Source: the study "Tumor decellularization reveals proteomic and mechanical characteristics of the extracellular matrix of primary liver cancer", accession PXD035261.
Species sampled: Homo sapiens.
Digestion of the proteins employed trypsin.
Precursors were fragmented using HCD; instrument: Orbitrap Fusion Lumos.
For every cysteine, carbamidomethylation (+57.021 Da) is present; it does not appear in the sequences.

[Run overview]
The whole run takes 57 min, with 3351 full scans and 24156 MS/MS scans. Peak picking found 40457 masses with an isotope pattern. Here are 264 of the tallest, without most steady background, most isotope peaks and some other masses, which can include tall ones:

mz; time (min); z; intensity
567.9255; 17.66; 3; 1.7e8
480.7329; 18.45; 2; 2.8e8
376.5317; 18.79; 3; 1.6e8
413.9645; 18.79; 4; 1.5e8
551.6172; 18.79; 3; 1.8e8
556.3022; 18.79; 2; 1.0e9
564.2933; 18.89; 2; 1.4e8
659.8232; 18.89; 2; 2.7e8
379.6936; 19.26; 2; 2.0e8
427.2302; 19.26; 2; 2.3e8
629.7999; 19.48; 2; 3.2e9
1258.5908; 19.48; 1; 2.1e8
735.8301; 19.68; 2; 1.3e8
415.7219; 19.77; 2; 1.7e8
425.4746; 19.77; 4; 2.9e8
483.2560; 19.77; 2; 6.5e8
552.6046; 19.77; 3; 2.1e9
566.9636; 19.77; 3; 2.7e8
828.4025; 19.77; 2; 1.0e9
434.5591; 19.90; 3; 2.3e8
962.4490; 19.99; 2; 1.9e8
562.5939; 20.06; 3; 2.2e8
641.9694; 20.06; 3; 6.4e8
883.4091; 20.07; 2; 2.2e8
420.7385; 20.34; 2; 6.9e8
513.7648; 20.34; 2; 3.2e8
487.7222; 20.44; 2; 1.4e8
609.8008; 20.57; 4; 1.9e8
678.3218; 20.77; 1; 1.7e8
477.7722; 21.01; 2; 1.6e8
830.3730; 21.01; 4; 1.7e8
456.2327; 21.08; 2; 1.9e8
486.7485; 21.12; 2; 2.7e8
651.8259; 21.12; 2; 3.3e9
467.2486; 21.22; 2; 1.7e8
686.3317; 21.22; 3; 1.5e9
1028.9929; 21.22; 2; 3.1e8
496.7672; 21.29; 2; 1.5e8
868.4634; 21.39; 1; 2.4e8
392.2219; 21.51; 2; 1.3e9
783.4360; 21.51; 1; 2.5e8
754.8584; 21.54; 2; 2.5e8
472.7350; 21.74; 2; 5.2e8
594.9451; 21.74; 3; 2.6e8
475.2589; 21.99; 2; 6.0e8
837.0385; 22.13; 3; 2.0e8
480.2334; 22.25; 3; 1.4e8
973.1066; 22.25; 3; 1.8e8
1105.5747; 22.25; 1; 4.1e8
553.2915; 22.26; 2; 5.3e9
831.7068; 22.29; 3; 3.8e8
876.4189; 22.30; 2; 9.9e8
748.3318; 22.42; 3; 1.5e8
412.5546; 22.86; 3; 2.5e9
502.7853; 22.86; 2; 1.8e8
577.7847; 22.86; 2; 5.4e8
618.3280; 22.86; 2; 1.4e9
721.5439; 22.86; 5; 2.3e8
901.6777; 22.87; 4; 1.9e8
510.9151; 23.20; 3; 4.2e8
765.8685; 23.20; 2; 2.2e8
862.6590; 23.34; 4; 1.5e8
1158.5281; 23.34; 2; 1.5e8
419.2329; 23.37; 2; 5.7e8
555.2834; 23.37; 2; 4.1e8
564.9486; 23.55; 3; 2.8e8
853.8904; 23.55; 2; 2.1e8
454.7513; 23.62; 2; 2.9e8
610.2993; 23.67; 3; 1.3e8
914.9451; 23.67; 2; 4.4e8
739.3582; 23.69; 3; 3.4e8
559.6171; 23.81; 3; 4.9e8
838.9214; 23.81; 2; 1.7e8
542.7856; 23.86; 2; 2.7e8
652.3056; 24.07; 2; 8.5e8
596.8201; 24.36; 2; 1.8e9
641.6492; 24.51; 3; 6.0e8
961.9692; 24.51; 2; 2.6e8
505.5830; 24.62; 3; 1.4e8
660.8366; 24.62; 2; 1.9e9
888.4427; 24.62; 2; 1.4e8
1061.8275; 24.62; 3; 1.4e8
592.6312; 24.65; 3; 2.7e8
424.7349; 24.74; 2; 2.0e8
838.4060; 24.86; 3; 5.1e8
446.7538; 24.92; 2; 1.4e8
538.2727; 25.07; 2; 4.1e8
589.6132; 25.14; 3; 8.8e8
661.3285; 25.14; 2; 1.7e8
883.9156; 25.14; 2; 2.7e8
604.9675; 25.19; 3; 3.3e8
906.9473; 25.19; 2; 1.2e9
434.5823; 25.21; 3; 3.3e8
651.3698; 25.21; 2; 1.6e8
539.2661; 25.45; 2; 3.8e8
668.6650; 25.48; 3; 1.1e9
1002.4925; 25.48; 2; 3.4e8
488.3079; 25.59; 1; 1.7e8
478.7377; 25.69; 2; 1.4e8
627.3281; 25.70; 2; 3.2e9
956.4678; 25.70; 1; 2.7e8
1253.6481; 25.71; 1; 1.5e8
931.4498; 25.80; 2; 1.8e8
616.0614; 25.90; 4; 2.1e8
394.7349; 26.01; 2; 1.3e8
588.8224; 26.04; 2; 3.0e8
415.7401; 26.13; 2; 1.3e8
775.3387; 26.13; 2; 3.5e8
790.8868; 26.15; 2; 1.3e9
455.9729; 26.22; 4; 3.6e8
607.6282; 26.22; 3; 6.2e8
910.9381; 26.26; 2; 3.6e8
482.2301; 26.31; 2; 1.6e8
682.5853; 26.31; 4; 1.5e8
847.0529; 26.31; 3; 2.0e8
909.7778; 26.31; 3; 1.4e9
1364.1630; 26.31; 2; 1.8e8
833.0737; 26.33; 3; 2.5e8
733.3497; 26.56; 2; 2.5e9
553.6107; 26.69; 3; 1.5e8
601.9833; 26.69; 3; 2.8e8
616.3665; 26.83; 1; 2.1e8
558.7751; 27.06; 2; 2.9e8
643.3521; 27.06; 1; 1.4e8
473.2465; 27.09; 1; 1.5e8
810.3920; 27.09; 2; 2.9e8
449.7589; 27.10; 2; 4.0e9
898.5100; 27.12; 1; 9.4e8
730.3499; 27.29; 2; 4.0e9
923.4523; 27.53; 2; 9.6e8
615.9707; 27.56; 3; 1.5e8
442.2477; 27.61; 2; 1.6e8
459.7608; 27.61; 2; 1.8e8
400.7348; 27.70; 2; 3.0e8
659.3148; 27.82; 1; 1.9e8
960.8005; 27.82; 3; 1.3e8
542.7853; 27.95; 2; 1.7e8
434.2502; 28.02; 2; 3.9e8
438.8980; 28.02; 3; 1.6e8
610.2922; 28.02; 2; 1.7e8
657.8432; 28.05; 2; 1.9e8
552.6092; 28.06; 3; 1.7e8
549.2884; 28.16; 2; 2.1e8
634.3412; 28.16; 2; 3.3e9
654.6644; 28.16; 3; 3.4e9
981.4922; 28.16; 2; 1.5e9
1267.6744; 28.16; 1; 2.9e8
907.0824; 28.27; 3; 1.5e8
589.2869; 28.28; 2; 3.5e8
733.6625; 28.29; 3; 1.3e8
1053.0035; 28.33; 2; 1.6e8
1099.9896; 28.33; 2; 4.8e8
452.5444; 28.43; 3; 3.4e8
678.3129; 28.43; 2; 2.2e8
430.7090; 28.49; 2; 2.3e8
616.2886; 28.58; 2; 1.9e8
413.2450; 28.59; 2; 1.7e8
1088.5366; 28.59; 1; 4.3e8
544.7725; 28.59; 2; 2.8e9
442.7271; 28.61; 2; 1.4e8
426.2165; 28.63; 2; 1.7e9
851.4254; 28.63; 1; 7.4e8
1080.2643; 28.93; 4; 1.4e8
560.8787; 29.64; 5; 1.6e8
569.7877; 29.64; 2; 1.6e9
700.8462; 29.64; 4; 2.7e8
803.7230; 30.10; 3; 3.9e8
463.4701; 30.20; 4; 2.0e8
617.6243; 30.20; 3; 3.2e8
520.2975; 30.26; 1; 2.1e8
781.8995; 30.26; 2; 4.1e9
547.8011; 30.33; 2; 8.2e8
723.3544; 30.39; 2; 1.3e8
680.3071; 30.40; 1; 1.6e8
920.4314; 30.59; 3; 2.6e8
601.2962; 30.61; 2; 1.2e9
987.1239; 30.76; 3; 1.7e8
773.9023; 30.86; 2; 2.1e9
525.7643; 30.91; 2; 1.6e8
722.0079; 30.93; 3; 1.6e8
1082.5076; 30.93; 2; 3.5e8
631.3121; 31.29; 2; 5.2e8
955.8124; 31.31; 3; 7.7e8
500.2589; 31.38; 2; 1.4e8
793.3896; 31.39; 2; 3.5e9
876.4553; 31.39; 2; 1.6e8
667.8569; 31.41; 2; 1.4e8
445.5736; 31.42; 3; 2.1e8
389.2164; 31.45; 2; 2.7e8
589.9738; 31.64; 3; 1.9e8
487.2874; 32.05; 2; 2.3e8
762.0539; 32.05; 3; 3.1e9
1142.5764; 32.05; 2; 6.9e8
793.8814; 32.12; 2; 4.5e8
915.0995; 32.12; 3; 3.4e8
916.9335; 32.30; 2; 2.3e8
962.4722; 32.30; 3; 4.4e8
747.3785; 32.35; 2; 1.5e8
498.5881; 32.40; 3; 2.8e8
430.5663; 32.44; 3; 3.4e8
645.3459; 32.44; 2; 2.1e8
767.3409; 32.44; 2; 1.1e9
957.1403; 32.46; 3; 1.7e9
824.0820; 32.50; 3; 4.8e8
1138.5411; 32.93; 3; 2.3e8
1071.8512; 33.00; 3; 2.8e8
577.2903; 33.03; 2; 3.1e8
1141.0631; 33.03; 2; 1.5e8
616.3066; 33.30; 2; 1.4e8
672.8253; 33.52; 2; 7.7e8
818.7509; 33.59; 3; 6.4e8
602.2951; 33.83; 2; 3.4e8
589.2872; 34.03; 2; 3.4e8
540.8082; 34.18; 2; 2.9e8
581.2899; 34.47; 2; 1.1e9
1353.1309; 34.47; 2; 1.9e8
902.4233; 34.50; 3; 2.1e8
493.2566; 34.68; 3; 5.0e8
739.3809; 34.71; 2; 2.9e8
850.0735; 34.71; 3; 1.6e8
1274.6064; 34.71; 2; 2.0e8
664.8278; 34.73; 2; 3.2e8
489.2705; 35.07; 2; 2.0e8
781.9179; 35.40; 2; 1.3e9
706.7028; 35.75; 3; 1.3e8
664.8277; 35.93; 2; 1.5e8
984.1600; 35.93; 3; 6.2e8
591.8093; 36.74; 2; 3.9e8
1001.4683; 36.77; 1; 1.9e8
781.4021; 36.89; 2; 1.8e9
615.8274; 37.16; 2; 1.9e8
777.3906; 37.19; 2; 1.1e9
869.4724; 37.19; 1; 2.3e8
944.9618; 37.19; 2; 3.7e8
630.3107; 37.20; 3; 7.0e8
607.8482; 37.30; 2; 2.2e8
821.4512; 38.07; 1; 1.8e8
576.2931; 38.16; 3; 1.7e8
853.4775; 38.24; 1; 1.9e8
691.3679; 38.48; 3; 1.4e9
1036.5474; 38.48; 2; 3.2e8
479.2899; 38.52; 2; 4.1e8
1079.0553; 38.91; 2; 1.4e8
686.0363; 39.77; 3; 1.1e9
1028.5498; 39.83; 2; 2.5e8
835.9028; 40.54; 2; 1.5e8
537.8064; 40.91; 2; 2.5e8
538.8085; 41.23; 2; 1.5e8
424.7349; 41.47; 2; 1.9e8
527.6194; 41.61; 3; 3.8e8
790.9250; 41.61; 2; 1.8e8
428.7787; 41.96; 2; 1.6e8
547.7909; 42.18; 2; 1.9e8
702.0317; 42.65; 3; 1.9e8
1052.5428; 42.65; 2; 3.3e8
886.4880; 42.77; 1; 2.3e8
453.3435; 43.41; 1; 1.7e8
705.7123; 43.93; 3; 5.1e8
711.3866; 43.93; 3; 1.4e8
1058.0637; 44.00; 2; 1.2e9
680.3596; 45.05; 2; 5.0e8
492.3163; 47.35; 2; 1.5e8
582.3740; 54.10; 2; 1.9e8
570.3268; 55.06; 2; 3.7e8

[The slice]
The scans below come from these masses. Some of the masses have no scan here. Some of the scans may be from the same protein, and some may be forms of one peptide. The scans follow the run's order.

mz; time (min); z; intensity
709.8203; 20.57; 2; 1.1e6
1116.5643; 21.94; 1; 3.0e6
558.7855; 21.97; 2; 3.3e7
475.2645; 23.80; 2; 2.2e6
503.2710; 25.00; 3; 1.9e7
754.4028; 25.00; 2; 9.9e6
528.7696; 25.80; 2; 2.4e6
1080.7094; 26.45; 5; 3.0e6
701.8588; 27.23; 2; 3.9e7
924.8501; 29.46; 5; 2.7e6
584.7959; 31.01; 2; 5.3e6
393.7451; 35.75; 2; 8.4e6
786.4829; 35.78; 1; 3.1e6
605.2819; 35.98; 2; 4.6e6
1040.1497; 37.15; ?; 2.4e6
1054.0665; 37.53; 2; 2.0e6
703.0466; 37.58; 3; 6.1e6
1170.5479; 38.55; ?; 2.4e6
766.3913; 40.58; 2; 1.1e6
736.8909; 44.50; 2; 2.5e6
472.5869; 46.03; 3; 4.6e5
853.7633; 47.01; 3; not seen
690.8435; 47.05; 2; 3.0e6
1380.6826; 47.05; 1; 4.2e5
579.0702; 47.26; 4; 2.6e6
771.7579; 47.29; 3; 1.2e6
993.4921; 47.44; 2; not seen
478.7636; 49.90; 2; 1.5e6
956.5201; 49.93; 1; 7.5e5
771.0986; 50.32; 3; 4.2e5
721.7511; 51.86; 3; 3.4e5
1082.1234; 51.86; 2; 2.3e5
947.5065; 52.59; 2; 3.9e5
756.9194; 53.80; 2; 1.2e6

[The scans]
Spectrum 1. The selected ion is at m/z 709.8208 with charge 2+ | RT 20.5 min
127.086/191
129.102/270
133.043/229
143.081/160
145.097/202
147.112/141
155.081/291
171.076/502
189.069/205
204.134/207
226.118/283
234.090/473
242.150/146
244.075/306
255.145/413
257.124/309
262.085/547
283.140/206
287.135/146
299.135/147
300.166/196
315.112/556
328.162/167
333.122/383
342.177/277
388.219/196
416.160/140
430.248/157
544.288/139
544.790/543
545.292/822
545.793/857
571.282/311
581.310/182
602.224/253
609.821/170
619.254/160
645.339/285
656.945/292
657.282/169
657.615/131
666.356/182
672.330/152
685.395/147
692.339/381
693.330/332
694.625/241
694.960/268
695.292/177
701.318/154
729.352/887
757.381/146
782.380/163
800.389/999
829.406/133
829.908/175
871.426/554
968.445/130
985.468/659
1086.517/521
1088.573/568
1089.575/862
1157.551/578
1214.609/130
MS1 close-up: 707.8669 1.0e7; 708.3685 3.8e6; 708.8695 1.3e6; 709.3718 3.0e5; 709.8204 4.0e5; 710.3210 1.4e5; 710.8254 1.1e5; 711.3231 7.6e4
Marked peaks:
800.389  y8
729.352  y7
985.468  y10
1157.551  y12
315.112  b3-H2O
871.426  y9
262.085  b2
1086.517  y11
234.090  a2
255.145  y2
333.122  b3
571.282  y5
257.124  int. NAA
244.075  b2-H2O
342.177  y3
602.224  b6-NH3
133.043  a1
782.380  y8-H2O
619.254  b6
143.081  int. AA
672.330  y6
287.135  int. ATN
416.160  b4-H2O
968.445  y10-NH3
What it could be:
- CTATNAAGTTQSHV | secure, 99%
Source protein: Basement membrane-specific heparan sulfate proteoglycan core protein (HSPG2, P98160)

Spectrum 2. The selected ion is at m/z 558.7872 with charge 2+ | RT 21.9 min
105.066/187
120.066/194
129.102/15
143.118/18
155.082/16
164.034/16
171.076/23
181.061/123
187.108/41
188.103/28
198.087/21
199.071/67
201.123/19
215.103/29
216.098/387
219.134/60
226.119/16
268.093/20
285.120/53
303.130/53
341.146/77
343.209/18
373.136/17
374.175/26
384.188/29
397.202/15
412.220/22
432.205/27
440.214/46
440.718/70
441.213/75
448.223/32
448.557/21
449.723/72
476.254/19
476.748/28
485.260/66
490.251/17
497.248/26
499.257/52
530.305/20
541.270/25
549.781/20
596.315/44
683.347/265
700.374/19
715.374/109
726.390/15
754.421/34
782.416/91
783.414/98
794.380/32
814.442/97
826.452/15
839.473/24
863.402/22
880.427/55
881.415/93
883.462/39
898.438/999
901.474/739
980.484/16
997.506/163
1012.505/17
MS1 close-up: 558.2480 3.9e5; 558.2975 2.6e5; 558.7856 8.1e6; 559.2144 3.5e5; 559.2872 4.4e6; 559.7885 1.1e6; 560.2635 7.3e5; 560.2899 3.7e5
Marked peaks:
898.438  b9
901.474  y9
216.098  b2
120.066  y1
997.506  b10
715.374  y7
783.414  b8
814.442  y8
881.415  b9-NH3
341.146  int. PGAD
441.213  b9-NH3++
449.723  b9++
440.718  b9-H2O++
199.071  b2-NH3
219.134  y2
880.427  b9-H2O
285.120  b3-H2O
303.130  b3
499.257  b10++
440.214  int. PGADV
187.108  int. SV
883.462  y9-H2O
384.188  b4-H2O
215.103  int. DV
188.103  a2
541.270  b5-NH3
198.087  b2-H2O
549.781  p-H2O++
201.123  y2-H2O
343.209  int. SVR
490.251  b10-H2O++
1012.505  y10-NH3
226.119  int. PGA
155.082  int. PG
980.484  b10-NH3
What it could be:
- SQSVRPGADVT | secure, 99%
Source protein: Basement membrane-specific heparan sulfate proteoglycan core protein (HSPG2, P98160)

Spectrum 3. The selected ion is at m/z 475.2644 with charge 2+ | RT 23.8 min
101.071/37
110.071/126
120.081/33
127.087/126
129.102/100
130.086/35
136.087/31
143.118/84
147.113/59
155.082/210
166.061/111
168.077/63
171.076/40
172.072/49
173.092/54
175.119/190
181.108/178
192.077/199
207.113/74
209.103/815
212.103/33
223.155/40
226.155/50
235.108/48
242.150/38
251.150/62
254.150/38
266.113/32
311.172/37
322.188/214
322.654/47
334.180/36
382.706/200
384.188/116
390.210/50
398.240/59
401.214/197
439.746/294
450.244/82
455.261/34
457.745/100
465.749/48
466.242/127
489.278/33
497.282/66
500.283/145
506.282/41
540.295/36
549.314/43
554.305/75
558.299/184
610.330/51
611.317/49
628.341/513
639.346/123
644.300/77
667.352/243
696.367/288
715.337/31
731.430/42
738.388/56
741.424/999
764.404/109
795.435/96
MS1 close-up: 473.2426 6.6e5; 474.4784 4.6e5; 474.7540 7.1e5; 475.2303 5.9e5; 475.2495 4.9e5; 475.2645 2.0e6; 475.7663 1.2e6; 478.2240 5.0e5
Marked peaks:
741.424  y6
209.103  b2
628.341  y5
439.746  y7++
322.188  b3
401.214  y3
175.119  y1
181.108  a2
500.283  y4
110.071  imm H
384.188  y3-NH3
450.244  b4
251.150  int. HL
610.330  y5-H2O
611.317  y5-NH3
549.314  b5
223.155  int. HL-CO
242.150  int. LQ
101.071  imm Q
What it could be:
- AHLQVPER | secure, 99%
Source protein: Basement membrane-specific heparan sulfate proteoglycan core protein (HSPG2, P98160)

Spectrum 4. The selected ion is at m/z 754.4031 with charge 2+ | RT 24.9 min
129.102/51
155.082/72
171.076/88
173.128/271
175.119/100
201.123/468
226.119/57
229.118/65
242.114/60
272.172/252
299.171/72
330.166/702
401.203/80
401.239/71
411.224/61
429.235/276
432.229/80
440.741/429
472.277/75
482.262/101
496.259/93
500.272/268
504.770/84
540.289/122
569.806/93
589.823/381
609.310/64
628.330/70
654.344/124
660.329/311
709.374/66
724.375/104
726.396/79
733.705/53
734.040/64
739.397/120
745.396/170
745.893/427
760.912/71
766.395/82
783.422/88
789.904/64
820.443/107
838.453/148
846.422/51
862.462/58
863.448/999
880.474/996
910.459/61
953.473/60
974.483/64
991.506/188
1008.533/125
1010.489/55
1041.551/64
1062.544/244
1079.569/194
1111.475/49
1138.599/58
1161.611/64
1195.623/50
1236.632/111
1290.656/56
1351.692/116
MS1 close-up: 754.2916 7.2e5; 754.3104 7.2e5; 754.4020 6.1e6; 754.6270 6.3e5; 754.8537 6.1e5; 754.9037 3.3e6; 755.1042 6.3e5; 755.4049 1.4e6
Marked peaks:
863.448  y8-NH3
880.474  y8
330.166  b3
201.123  b2
440.741  y8++
745.893  p-NH3++
589.823  y11++
429.235  b4
173.128  a2
500.272  b5
272.172  y2
1062.544  y10-NH3
1079.569  y10
991.506  y9-NH3
745.396  p-H2O++
1008.533  y9
654.344  y12++
540.289  y10++
1236.632  b12
482.262  b5-H2O
175.119  y1
496.259  y9-NH3++
783.422  y7
504.770  y9++
766.395  y7-NH3
432.229  y8-NH3++
726.396  y6
472.277  a5
155.082  int. PG
299.171  int. VAQ
401.239  a4
628.330  b6
709.374  y6-NH3
229.118  int. EV
1161.611  y11-NH3
609.310  int. PGPSNR
411.224  b4-H2O
242.114  int. GPS
862.462  y8-H2O
226.119  int. QP
1290.656  y12-NH3
What it could be:
- SLEVAQPGPSNRPR | secure, 99%
Source protein: Basement membrane-specific heparan sulfate proteoglycan core protein (HSPG2, P98160)

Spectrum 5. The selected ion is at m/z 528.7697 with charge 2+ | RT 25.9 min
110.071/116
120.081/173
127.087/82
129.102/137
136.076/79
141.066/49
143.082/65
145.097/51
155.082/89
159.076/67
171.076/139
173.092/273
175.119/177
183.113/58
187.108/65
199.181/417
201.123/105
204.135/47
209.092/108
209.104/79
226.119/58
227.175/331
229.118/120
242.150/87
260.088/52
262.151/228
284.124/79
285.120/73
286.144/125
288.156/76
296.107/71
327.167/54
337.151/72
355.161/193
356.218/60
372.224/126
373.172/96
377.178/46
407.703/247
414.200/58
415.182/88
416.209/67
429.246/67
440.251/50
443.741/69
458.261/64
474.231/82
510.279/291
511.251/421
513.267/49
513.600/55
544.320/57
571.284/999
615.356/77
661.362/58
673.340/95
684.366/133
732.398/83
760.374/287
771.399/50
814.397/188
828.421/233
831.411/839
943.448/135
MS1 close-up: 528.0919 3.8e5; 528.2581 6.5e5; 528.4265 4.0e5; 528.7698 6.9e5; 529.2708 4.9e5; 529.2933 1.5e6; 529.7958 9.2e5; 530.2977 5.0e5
Marked peaks:
571.284  y5
828.421  y8
262.151  y2
355.161  b4-H2O
175.119  y1
943.448  y9
684.366  y6
229.118  b2
201.123  a2
373.172  b4
474.231  y4
260.088  int. DGS
771.399  y7
377.178  y3
What it could be:
- LDGSLPPDSR | secure, 99%
Source protein: Basement membrane-specific heparan sulfate proteoglycan core protein (HSPG2, P98160)

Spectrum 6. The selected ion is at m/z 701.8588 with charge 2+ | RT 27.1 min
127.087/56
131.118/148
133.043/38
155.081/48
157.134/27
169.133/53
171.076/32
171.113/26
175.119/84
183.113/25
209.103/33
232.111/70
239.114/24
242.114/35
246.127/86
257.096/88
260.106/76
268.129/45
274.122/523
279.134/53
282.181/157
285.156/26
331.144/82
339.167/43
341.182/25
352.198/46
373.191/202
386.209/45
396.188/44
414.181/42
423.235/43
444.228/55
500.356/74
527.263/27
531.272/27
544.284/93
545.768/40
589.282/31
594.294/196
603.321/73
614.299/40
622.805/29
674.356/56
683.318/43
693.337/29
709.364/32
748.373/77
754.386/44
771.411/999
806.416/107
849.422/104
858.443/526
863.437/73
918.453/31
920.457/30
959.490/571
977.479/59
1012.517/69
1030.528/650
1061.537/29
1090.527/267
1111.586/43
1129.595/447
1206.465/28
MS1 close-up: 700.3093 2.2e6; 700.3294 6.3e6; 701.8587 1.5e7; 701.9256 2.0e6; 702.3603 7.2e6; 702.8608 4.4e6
Marked peaks:
771.411  y8
1030.528  y11
959.490  y10
858.443  y9
274.122  b2
1129.595  y12
373.191  b3
246.127  a2
175.119  y1
331.144  int. CVA
260.106  int. CV
603.321  y6
232.111  int. CV-CO
1012.517  y11-H2O
674.356  y7
444.228  b4
386.209  y8++
754.386  y8-NH3
1111.586  y12-H2O
614.299  b6-H2O
133.043  imm C(cam)
527.263  b5-H2O
171.113  int. VA
What it could be:
- LCVATSPAGTAQAR | secure, 99%
Source protein: Basement membrane-specific heparan sulfate proteoglycan core protein (HSPG2, P98160)

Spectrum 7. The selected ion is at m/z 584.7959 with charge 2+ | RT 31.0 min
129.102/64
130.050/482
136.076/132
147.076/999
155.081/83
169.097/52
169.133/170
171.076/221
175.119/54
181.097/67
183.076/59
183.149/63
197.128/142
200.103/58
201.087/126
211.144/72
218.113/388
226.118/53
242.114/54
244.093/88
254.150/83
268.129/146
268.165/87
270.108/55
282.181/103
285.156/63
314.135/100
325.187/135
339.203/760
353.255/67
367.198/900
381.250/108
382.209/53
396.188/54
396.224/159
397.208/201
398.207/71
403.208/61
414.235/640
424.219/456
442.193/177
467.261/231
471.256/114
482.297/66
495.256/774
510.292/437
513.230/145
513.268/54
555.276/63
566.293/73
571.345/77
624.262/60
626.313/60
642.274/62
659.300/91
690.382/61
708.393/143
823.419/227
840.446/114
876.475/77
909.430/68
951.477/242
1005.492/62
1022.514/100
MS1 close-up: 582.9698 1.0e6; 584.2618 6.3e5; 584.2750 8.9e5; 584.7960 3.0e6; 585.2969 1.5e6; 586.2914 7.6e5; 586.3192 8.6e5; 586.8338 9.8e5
Marked peaks:
147.076  y1
130.050  y1-NH3
510.292  b5
218.113  y2
951.477  b9
823.419  b8
397.208  int. PAVE
442.193  int. PTDQ
513.230  int. PTDQA
708.393  b7
201.087  y2-NH3
381.250  b4
282.181  b3
1022.514  b10
314.135  int. PTD
659.300  y6
268.165  int. PAV
211.144  b2
353.255  a4
482.297  a5
183.149  a2
1005.492  b10-NH3
642.274  y6-NH3
690.382  b7-H2O
200.103  y2-H2O
What it could be:
- LPAVEPTDQAQ | secure, 99%
Source protein: Basement membrane-specific heparan sulfate proteoglycan core protein (HSPG2, P98160)

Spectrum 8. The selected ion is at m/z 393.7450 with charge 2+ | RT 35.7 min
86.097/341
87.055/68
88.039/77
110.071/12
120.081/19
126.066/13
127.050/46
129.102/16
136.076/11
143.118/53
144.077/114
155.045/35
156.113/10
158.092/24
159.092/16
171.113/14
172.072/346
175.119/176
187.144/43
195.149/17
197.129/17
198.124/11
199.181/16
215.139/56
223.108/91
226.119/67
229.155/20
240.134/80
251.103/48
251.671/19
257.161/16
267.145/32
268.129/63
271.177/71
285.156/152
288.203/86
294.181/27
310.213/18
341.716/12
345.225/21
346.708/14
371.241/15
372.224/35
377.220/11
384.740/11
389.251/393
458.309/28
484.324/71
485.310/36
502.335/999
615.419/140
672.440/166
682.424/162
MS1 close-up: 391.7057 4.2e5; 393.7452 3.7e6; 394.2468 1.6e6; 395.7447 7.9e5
Marked peaks:
502.335  y4
389.251  y3
172.072  b2
86.097  imm L/I
175.119  y1
672.440  y6
285.156  b3
615.419  y5
144.077  a2
288.203  y2
271.177  y2-NH3
484.324  y4-H2O
87.055  a1
268.129  b3-NH3
215.139  int. LT
143.118  int. GI-CO
187.144  int. LT-CO
485.310  y4-NH3
155.045  b2-NH3
372.224  y3-NH3
267.145  b3-H2O
158.092  y1-NH3
251.671  y4++
197.129  int. LT-H2O
257.161  a3
371.241  y3-H2O
171.113  int. GI
384.740  p-H2O++
What it could be:
- NGILTIR | secure, 99%
Source protein: Basement membrane-specific heparan sulfate proteoglycan core protein (HSPG2, P98160)

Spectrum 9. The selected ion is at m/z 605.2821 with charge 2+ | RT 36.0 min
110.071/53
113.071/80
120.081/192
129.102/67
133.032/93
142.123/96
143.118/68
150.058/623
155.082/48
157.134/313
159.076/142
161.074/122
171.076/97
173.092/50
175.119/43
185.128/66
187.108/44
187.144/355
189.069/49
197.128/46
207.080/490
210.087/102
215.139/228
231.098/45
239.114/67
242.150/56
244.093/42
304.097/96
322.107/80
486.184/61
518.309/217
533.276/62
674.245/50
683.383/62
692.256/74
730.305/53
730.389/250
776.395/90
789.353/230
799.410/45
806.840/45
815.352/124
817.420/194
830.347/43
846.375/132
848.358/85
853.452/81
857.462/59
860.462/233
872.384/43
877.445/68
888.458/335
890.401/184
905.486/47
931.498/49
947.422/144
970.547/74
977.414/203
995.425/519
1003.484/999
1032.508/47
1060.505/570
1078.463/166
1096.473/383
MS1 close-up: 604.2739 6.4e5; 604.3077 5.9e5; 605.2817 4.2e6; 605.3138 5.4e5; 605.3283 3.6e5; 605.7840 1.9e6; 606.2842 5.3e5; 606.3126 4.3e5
Marked peaks:
1003.484  b9
150.058  y1
1060.505  b10
995.425  y9
207.080  y2
1096.473  y10
187.144  a2
888.458  b8
730.389  b6
860.462  a8
215.139  b2
518.309  b4
977.414  y9-H2O
817.420  b7
120.081  imm F
1078.463  y10-H2O
159.076  int. SA
304.097  y3-H2O
848.358  y8
322.107  y3
692.256  y7
486.184  int. PDSAD
674.245  y7-H2O
189.069  y2-H2O
1032.508  a10
197.128  b2-H2O
799.410  b7-H2O
830.347  y8-H2O
244.093  int. ADG
What it could be:
- ITFRPDSADGM | secure, 99%
Source protein: Basement membrane-specific heparan sulfate proteoglycan core protein (HSPG2, P98160)

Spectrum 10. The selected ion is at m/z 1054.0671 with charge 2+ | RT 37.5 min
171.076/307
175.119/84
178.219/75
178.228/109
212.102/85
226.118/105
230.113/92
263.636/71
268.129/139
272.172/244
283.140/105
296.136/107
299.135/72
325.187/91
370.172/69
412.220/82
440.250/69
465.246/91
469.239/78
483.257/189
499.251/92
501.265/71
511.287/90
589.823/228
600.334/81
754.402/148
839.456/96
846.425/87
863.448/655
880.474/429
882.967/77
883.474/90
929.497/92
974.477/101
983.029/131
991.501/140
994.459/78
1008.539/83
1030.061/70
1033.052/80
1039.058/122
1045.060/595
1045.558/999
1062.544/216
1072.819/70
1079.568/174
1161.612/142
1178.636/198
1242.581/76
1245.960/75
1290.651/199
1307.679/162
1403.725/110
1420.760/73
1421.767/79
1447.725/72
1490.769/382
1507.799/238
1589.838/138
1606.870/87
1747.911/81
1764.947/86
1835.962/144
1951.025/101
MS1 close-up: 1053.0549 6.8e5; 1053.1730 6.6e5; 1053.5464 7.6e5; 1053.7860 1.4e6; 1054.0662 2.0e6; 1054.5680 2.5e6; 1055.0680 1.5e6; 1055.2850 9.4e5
Relative to scan 4, the neutral mass is about 599.33 Da heavier. The peaks in common include scan 4's y1, y2, y8, y9, y10 and y11++. Shifted by that mass: scan 4's b3 to 929.497 (b10 here), b12 to 1835.962 (b19 here).
Marked peaks:
1045.558  p-NH3++
863.448  y8-NH3
1045.060  p-H2O++
880.474  y8
1490.769  y14-NH3
272.172  y2
1507.799  y14
589.823  y11++
1062.544  y10-NH3
1290.651  y12-NH3
1178.636  y11
483.257  b6-H2O
1079.568  y10
1307.679  y12
754.402  y14++
1835.962  b19
1161.612  y11-NH3
991.501  y9-NH3
1589.838  y15-NH3
983.029  y19++
1403.725  y13-NH3
226.118  int. QP
283.140  int. QPG
839.456  y16++
929.497  b10
230.113  b3
325.187  b4-H2O
883.474  y17++ iso1
1606.870  y15
1764.947  y17
212.102  b3-H2O
175.119  y1
1008.539  y9
412.220  b5-H2O
1747.911  y17-NH3
600.334  b7
1421.767  y13 iso1
882.967  y17++
1420.760  y13
299.135  int. PSN
501.265  b6
What it could be:
- AASISAVSLEVAQPGPSNRPR | secure, 99%
Source protein: Basement membrane-specific heparan sulfate proteoglycan core protein (HSPG2, P98160)

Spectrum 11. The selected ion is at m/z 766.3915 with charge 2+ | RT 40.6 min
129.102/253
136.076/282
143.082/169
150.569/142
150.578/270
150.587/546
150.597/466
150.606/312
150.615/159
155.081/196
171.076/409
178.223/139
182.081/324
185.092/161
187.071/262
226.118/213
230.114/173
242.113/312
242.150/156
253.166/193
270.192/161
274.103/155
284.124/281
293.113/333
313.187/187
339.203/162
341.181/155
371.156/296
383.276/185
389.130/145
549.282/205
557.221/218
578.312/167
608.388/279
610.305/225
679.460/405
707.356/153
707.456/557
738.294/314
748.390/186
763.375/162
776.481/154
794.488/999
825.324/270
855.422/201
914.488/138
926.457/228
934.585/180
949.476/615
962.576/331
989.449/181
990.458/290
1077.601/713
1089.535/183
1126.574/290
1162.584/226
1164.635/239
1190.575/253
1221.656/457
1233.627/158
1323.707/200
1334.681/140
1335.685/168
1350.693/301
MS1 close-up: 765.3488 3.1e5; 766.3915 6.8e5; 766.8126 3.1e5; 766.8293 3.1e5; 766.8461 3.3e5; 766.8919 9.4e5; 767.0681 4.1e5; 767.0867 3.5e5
Marked peaks:
794.488  b7
1077.601  b10
707.456  b6
1221.656  b12
679.460  a6
293.113  y2-H2O
962.576  b9
182.081  y1
738.294  y7
1350.693  b13
371.156  int. SPAD
136.076  imm Y
284.124  int. PAD
608.388  b5
825.324  y8
1164.635  b11
557.221  int. PADSGE
253.166  b2-NH3
383.276  b3
934.585  a9
339.203  int. LPQ
270.192  b2
274.103  int. ADS
776.481  b7-H2O
389.130  int. DSGE
What it could be:
- LRLPQVSPADSGEY | secure, 99%
Source protein: Basement membrane-specific heparan sulfate proteoglycan core protein (HSPG2, P98160)

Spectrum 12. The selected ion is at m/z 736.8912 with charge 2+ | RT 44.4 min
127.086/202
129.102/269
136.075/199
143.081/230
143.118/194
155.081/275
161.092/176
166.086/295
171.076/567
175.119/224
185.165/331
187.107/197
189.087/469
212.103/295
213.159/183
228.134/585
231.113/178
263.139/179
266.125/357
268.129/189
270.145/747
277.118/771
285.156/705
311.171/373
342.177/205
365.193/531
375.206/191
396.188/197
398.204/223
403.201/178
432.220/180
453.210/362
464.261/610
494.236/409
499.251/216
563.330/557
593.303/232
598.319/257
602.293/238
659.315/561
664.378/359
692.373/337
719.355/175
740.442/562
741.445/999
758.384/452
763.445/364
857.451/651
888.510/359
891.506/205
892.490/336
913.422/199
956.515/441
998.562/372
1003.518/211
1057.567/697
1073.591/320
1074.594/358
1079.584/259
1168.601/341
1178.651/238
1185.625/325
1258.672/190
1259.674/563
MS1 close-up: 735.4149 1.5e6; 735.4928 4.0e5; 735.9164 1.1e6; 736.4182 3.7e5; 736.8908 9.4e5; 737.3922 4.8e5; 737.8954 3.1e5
Marked peaks:
277.118  y2-H2O
270.145  b3-H2O
1057.567  y10
857.451  y8
171.076  b2-H2O
659.315  y6
365.193  int. VGHA
189.087  b2
758.384  y7
956.515  y9
266.125  int. GHA
1168.601  y11-NH3
1185.625  y11
166.086  y1
1079.584  b11
598.319  b6-H2O
1178.651  b12
602.293  y5
398.204  b4-H2O
499.251  b5-H2O
161.092  a2
What it could be:
- TSVQTVVVGHAVEF | secure, 99%
Source protein: Basement membrane-specific heparan sulfate proteoglycan core protein (HSPG2, P98160)

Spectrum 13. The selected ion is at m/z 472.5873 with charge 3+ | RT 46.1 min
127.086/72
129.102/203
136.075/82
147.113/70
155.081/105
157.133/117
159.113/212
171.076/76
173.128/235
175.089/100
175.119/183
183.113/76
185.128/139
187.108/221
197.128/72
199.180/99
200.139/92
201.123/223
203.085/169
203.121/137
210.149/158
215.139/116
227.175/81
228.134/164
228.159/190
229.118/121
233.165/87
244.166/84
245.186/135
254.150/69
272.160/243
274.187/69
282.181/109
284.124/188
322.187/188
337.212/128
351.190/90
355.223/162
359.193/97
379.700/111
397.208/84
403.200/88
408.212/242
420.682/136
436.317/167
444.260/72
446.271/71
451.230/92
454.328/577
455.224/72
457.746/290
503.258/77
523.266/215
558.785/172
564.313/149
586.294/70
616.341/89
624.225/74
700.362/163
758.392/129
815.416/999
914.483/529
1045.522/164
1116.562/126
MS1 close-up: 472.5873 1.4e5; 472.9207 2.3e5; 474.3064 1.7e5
Marked peaks:
815.416  y7
914.483  y8
457.746  y8++
272.160  int. SLA
408.212  y7++
173.128  int. SL-CO
201.123  int. SL
187.108  b2
523.266  y9++
159.113  a2
322.187  y2
175.119  y1
558.785  y10++
203.085  int. AM
1045.522  y9
564.313  y4
185.128  int. LA
758.392  y6
1116.562  y10
157.133  int. LA-CO
379.700  y6++
282.181  b3-H2O
175.089  int. AM-CO
451.230  y3
351.190  y5++
403.200  int. SLAM
183.113  int. SL-H2O
254.150  int. SLA-H2O
What it could be:
- VSLAMVGGHLEFR | secure, 99%
Source protein: Basement membrane-specific heparan sulfate proteoglycan core protein (HSPG2, P98160)

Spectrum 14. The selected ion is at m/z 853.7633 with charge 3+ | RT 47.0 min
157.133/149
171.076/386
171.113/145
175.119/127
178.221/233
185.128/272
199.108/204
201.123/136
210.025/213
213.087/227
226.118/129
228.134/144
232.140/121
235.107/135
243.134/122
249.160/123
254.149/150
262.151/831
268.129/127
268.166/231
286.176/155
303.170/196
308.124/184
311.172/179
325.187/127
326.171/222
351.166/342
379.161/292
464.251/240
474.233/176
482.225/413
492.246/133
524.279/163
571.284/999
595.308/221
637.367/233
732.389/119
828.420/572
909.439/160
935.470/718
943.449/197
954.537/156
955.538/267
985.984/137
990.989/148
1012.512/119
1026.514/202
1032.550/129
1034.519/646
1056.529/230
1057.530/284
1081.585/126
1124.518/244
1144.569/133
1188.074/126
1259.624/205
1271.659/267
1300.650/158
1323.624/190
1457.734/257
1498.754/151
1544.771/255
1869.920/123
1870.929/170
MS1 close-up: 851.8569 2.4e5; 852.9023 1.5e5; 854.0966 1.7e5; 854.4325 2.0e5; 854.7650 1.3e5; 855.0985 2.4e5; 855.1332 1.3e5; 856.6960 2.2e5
Compared with scan 5, the neutral mass is about 1502.74 Da heavier. Recurring here: scan 5's y1, y2, y4, y5, y8 and y9.
Marked peaks:
571.284  y5
262.151  y2
935.470  y17++
1034.519  y19++
828.420  y8
379.161  int. ASGY
1057.530  y10 iso1
185.128  b2
1271.659  y12
1457.734  y13
1544.771  y14
464.251  a5
1056.529  y10
213.087  int. PD
326.171  int. PDI
199.108  int. PT
943.449  y9
308.124  int. SGY
311.172  b4-H2O
474.233  y4
1870.929  y17 iso1
254.149  b3-H2O
157.133  a2
171.113  int. PT-CO
985.984  y18++
201.123  int. IS
1144.569  y21++
492.246  b5
175.119  y1
1188.074  y22++
1869.920  y17
What it could be:
- IASGYPTPDISWSKLDGSLPPDSR | secure, 99%
Source protein: Basement membrane-specific heparan sulfate proteoglycan core protein (HSPG2, P98160)

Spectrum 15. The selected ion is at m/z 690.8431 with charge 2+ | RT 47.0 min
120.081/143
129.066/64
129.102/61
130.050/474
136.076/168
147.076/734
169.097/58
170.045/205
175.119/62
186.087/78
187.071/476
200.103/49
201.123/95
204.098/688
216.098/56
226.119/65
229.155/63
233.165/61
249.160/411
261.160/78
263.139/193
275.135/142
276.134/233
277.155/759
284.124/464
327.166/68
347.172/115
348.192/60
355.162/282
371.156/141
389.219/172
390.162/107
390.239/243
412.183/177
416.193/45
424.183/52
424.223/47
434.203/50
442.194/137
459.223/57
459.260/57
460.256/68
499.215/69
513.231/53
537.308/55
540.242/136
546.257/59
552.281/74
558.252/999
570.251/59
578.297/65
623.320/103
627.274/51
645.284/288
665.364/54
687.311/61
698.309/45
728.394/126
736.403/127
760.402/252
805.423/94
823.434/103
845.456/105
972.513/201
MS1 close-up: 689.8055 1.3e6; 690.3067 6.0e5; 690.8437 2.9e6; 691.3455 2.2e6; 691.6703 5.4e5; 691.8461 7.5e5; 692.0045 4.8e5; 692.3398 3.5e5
Marked peaks:
558.252  y6
277.155  b2
147.076  y1
204.098  y2
187.071  y2-NH3
130.050  y1-NH3
284.124  int. PAD
249.160  a2
645.284  y7
355.162  int. PADA
390.239  b3
276.134  int. FQ
412.183  int. PADAG
389.219  int. IFQ
136.076  imm Y
120.081  imm F
275.135  y3
371.156  int. SPAD
540.242  y6-H2O
736.403  b6
347.172  int. FQA
390.162  y4
823.434  b7
805.423  b7-H2O
261.160  int. IF
186.087  y2-H2O
552.281  int. YIFQ
327.166  int. ASPA
460.256  int. IFQA
129.066  y1-H2O
233.165  int. IF-CO
169.097  int. PA
537.308  b4
665.364  b5
627.274  y7-H2O
434.203  int. FQAS
200.103  int. QA
424.223  int. YIF
698.309  y8-H2O
What it could be:
- LYIFQASPADAGQ | secure, 99%
Source protein: Basement membrane-specific heparan sulfate proteoglycan core protein (HSPG2, P98160)

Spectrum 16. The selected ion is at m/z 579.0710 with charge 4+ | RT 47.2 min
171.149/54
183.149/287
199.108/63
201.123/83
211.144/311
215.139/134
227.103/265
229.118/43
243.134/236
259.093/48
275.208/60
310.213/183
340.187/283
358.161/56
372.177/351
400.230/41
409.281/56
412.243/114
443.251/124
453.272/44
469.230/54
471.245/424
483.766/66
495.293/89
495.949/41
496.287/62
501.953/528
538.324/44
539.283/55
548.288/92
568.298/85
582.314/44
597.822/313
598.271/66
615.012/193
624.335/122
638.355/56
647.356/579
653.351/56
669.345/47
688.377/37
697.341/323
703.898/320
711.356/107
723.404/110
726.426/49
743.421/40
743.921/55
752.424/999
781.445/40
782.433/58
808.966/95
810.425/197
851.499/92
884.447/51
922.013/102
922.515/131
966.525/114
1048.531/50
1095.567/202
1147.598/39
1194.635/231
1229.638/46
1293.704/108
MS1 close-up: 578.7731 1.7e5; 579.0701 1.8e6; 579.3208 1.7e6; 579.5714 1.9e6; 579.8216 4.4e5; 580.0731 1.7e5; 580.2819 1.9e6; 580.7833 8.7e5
Marked peaks:
752.424  y13++
647.356  y11++
501.953  y13+++
471.245  b4
372.177  b3
697.341  b6
703.898  y12++
597.822  y10++
211.144  int. LP
183.149  int. LP-CO
340.187  int. PEL
227.103  int. PE
243.134  b2
1194.635  y10
1095.567  y9
810.425  b7
615.012  y16+++
310.213  int. PLV
215.139  a2
922.515  y16++ iso1
443.251  a4
624.335  y5
966.525  y8
723.404  y6
1293.704  y11
922.013  y16++
808.966  y14++
851.499  y7
548.288  y9++
495.293  y4
568.298  b5
201.123  int. EV-CO
483.766  y8++
199.108  int. PE-CO
275.208  y2
782.433  a7
638.355  y11-H2O++
358.161  int. EEV
653.351  int. PLVVED
409.281  int. PLVV
743.921  y13-H2O++ iso1
539.283  y9-H2O++
259.093  int. EE
669.345  a6
453.272  int. ELPL
538.324  int. PLVVE
229.118  int. EV
743.421  y13-H2O++
What it could be:
- IEEVPELPLVVEDKVEGYKK | secure, 99%
Source protein: Large ribosomal subunit protein uL4 (RPL4, P36578)

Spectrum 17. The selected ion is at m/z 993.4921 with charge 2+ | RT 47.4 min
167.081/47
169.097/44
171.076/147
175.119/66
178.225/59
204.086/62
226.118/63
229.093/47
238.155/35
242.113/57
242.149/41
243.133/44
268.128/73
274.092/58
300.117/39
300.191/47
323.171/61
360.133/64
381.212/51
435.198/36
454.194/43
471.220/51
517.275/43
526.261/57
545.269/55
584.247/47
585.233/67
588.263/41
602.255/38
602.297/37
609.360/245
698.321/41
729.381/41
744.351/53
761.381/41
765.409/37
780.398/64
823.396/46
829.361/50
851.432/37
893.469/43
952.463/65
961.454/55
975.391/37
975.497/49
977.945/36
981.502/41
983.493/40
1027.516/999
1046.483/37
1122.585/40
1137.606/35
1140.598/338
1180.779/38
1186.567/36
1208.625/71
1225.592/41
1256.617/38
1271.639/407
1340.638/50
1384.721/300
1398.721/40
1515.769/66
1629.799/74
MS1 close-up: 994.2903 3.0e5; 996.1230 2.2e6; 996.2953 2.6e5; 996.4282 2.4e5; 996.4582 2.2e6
Marked peaks:
1027.516  y10
1271.639  y12
1140.598  y11
1384.721  y13
1629.799  y15
585.233  b5-NH3
1515.769  y14
360.133  int. NNM
226.118  int. PQ
471.220  b4
829.361  b7-NH3
229.093  int. NN
584.247  b5-H2O
243.133  b2
454.194  b4-NH3
698.321  b6-NH3
588.263  y6
1225.592  b11-NH3
1398.721  b12
1122.585  y11-H2O
602.255  b5
What it could be:
- LENNMLMLPSVRPQDAGT | secure, 99%
Source protein: Basement membrane-specific heparan sulfate proteoglycan core protein (HSPG2, P98160)

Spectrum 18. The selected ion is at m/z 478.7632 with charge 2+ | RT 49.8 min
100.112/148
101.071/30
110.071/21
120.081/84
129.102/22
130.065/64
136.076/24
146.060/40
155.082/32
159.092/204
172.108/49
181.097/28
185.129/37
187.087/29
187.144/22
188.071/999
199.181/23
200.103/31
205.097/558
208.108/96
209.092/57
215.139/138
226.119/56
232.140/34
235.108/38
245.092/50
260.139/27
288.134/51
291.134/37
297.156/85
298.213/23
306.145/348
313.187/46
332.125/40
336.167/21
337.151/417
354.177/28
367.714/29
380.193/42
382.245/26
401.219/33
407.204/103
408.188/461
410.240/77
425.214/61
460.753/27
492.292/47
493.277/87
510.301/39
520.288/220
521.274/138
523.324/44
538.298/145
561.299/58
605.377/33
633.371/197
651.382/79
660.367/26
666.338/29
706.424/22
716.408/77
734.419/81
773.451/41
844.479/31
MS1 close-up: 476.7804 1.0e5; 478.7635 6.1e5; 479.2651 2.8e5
Marked peaks:
205.097  y1
408.188  b4-NH3
337.151  b3-NH3
306.145  y2
520.288  b5-H2O
159.092  imm W
633.371  b6-H2O
538.298  b5
521.274  b5-NH3
215.139  int. IT
407.204  b4-H2O
208.108  b2-H2O
297.156  int. PQA
734.419  b7-H2O
651.382  b6
410.240  int. PQAI
425.214  b4
209.092  b2-NH3
226.119  b2
288.134  y2-H2O
172.108  int. QA-CO
313.187  int. QAI
523.324  int. PQAII
510.301  a5
185.129  int. AI
401.219  y3-H2O
200.103  int. QA
101.071  a1
187.087  y1-H2O
354.177  b3
298.213  int. AII
187.144  int. IT-CO
336.167  b3-H2O
What it could be:
- QPQAIITW | secure, 99%
Source protein: Basement membrane-specific heparan sulfate proteoglycan core protein (HSPG2, P98160)

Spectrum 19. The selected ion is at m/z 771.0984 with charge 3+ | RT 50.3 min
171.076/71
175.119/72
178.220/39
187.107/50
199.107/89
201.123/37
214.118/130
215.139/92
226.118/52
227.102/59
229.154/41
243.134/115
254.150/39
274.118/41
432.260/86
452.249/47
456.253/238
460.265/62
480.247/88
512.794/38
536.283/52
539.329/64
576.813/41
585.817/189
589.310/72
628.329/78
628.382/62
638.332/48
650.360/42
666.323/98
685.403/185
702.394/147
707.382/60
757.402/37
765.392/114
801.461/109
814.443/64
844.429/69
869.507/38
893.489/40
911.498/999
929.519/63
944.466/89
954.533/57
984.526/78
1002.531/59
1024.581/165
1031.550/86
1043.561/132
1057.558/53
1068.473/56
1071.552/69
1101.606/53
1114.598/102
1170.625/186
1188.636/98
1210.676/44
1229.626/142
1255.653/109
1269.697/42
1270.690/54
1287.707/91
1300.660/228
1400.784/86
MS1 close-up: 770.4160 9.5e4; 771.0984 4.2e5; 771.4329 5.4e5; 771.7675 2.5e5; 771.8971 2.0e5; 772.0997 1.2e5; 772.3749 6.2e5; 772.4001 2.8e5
Marked peaks:
911.498  y8
456.253  y8++
585.817  b12-H2O++
1170.625  b12-H2O
685.403  y6
1024.581  y9
214.118  b2
666.323  int. PEGPVW
1188.636  b12
1287.707  b13
199.107  int. PT
480.247  int. PEGPV
432.260  y3
1400.784  b14
984.526  b10-H2O
814.443  y7
628.382  y5
707.382  b7
227.102  int. PE
1002.531  b10
1270.690  b13-H2O iso1
1101.606  b11
187.107  int. SV
1210.676  y11
650.360  b6
1269.697  b13-H2O
229.154  y2-NH3
893.489  y8-H2O
254.150  int. GPV
512.794  y9++
201.123  int. LS
What it could be:
- VNLSVHGPPTVSVLPEGPVWVK | secure, 99%
Source protein: Basement membrane-specific heparan sulfate proteoglycan core protein (HSPG2, P98160)

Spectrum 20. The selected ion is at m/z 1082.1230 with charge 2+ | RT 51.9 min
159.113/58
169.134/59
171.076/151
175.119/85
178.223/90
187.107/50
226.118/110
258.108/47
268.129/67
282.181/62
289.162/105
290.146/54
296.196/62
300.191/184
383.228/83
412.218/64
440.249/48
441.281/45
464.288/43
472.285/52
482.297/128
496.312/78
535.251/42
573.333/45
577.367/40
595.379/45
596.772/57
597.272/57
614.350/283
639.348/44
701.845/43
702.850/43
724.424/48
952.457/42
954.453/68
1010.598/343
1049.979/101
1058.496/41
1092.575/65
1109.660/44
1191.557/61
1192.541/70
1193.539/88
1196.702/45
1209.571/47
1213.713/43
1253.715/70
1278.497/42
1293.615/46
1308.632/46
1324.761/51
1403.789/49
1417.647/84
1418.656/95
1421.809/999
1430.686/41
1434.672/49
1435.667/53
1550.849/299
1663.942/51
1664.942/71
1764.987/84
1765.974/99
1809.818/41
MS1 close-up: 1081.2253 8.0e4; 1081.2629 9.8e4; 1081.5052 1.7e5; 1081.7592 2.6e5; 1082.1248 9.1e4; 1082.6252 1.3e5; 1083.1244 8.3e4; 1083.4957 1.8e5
Marked peaks:
1421.809  y15
1010.598  y10
1550.849  y16
300.191  b3
482.297  b5-H2O
226.118  int. PAG
175.119  y1
1764.987  y18
1664.942  y17 iso1
1253.715  y13
412.218  int. PAGSV
282.181  b3-H2O
159.113  a2
472.285  y4
1324.761  y14
1663.942  y17
187.107  b2
1403.789  y15-H2O
724.424  b7-H2O
573.333  y5
1196.702  y12
595.379  b6-H2O
1109.660  y11
What it could be:
- SVLVTIEPAGSVPALGVTPTVR | secure, 99%
Source protein: Basement membrane-specific heparan sulfate proteoglycan core protein (HSPG2, P98160)

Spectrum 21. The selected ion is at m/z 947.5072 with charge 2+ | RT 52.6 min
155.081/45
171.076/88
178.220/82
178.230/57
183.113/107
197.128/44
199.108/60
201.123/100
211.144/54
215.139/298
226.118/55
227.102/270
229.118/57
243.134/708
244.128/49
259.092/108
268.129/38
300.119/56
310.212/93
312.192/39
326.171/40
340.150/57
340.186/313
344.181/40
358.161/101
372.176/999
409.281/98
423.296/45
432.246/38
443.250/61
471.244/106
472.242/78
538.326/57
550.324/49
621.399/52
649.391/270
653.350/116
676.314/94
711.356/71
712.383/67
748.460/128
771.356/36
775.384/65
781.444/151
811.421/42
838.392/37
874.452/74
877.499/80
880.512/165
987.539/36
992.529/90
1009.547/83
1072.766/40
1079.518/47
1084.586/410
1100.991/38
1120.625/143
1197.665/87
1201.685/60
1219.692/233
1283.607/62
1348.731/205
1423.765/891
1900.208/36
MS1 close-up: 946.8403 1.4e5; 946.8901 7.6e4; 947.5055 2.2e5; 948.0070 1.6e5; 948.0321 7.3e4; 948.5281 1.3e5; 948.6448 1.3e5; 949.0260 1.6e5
Relative to scan 16, the neutral mass is about 419.26 Da lighter. The peaks in common include that scan's b2, b3 and b4. Moved by the same mass, divided by the ion's charge: scan 16's y7 to 432.246 (y4 here), y9 to 676.314 (y6 here), y10 to 775.384 (y7 here), y11 to 874.452 (y8 here), y16++ to 712.383 (y13++ here).
Marked peaks:
372.176  b3
1423.765  y13
243.134  b2
1084.586  y10
340.186  int. PEL
215.139  a2
649.391  int. PELPLV
227.102  int. PE
653.350  int. PLVVED
259.092  int. EE
471.244  b4
358.161  int. EEV
201.123  int. EV-CO
409.281  int. PLVV
676.314  y6
310.212  int. PLV
1197.665  y11
472.242  int. VEDK
874.452  y8
712.383  y13++
775.384  y7
443.250  a4
199.108  int. PE-CO
229.118  int. EV
340.150  int. EEV-H2O
538.326  int. PLVVE
211.144  int. LP
550.324  int. PELPL
244.128  int. DK
423.296  int. LPLV
197.128  int. VP
344.181  a3
326.171  int. EVP
432.246  y4
987.539  y9
What it could be:
- IEEVPELPLVVEDKVEG | secure, 99%
Source protein: Large ribosomal subunit protein uL4 (RPL4, P36578)

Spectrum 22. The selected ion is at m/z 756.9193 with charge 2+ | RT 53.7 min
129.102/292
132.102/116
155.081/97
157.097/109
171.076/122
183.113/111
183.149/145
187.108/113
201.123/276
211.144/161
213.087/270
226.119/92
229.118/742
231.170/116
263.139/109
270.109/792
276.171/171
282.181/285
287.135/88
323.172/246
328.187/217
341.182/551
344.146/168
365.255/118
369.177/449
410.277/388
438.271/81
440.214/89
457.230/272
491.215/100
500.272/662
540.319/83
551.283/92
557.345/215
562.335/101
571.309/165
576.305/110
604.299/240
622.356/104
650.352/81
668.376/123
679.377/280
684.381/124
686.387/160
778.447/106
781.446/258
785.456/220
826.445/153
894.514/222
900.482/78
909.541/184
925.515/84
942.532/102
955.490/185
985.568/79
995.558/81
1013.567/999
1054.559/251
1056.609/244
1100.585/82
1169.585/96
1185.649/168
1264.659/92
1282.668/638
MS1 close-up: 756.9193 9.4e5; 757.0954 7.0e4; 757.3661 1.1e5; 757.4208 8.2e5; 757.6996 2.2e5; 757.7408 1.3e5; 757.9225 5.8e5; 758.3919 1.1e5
Marked peaks:
1013.567  b9
270.109  int. PDG
229.118  b2
500.272  y5
1282.668  b12
369.177  int. PDGV
410.277  int. KPLA
129.102  int. GV-CO
282.181  int. PLA
201.123  a2
457.230  b4
213.087  int. PD
781.446  y8
1056.609  y10
604.299  b5
328.187  b3
909.541  y9
276.171  int. FK
1185.649  y11
344.146  int. DVE
571.309  y6
211.144  int. PL
183.149  int. PL-CO
231.170  y2
132.102  y1
576.305  a5
157.097  int. GV
942.532  b8
491.215  int. DVEF
1264.659  b12-H2O
551.283  int. PLAPDG
995.558  b9-H2O
985.568  a9
What it could be:
- LDVEFKPLAPDGVL | secure, 99%
Source protein: Basement membrane-specific heparan sulfate proteoglycan core protein (HSPG2, P98160)

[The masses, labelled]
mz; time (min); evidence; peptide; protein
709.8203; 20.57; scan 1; CTATNAAGTTQSHV; HSPG2
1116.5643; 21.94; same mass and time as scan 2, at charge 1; SQSVRPGADVT; HSPG2
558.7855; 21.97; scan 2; SQSVRPGADVT; HSPG2
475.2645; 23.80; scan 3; AHLQVPER; HSPG2
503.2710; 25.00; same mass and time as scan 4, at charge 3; SLEVAQPGPSNRPR; HSPG2
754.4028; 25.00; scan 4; SLEVAQPGPSNRPR; HSPG2
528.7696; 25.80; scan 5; LDGSLPPDSR; HSPG2
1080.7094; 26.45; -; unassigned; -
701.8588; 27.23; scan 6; LCVATSPAGTAQAR; HSPG2
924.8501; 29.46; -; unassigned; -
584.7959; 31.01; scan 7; LPAVEPTDQAQ; HSPG2
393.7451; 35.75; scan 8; NGILTIR; HSPG2
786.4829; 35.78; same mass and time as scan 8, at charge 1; NGILTIR; HSPG2
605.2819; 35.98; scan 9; ITFRPDSADGM; HSPG2
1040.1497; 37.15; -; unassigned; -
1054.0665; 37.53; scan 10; AASISAVSLEVAQPGPSNRPR; HSPG2
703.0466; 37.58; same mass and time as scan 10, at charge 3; AASISAVSLEVAQPGPSNRPR; HSPG2
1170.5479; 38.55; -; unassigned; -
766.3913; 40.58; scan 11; LRLPQVSPADSGEY; HSPG2
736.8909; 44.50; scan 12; TSVQTVVVGHAVEF; HSPG2
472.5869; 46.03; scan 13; VSLAMVGGHLEFR; HSPG2
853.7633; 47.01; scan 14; IASGYPTPDISWSKLDGSLPPDSR; HSPG2
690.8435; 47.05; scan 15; LYIFQASPADAGQ; HSPG2
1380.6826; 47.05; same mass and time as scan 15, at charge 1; LYIFQASPADAGQ; HSPG2
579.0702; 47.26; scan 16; IEEVPELPLVVEDKVEGYKK; RPL4
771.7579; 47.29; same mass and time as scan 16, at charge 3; IEEVPELPLVVEDKVEGYKK; RPL4
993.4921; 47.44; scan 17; LENNMLMLPSVRPQDAGT; HSPG2
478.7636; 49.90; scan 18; QPQAIITW; HSPG2
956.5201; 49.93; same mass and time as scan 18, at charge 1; QPQAIITW; HSPG2
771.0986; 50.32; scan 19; VNLSVHGPPTVSVLPEGPVWVK; HSPG2
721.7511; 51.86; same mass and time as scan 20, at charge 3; SVLVTIEPAGSVPALGVTPTVR; HSPG2
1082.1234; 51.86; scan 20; SVLVTIEPAGSVPALGVTPTVR; HSPG2
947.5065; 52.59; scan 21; IEEVPELPLVVEDKVEG; RPL4
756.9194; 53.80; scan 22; LDVEFKPLAPDGVL; HSPG2

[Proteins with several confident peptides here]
- Scans 1, 2, 3, 4, 5, 6, 7, 8, 9, 10, 11, 12, 13, 14, 15, 17, 18, 19, 20 and 22: 20 peptides of Basement membrane-specific heparan sulfate proteoglycan core protein (HSPG2, P98160). These scans cover residues 1503-1523, 1780-1790, 1822-1828, 1920-1930, 2024-2037, 2102-2115, 2296-2308, 2419-2440, 2656-2663, 3104-3125, 3495-3508, 3555-3568, 3597-3638, 3654-3661, 3690-3700, 3953-3966 and 3980-3992 of its 4391 residues.
- Scans 16 and 21: 2 peptides of Large ribosomal subunit protein uL4 (RPL4, P36578). These scans cover residues 144-163 of its 427 residues.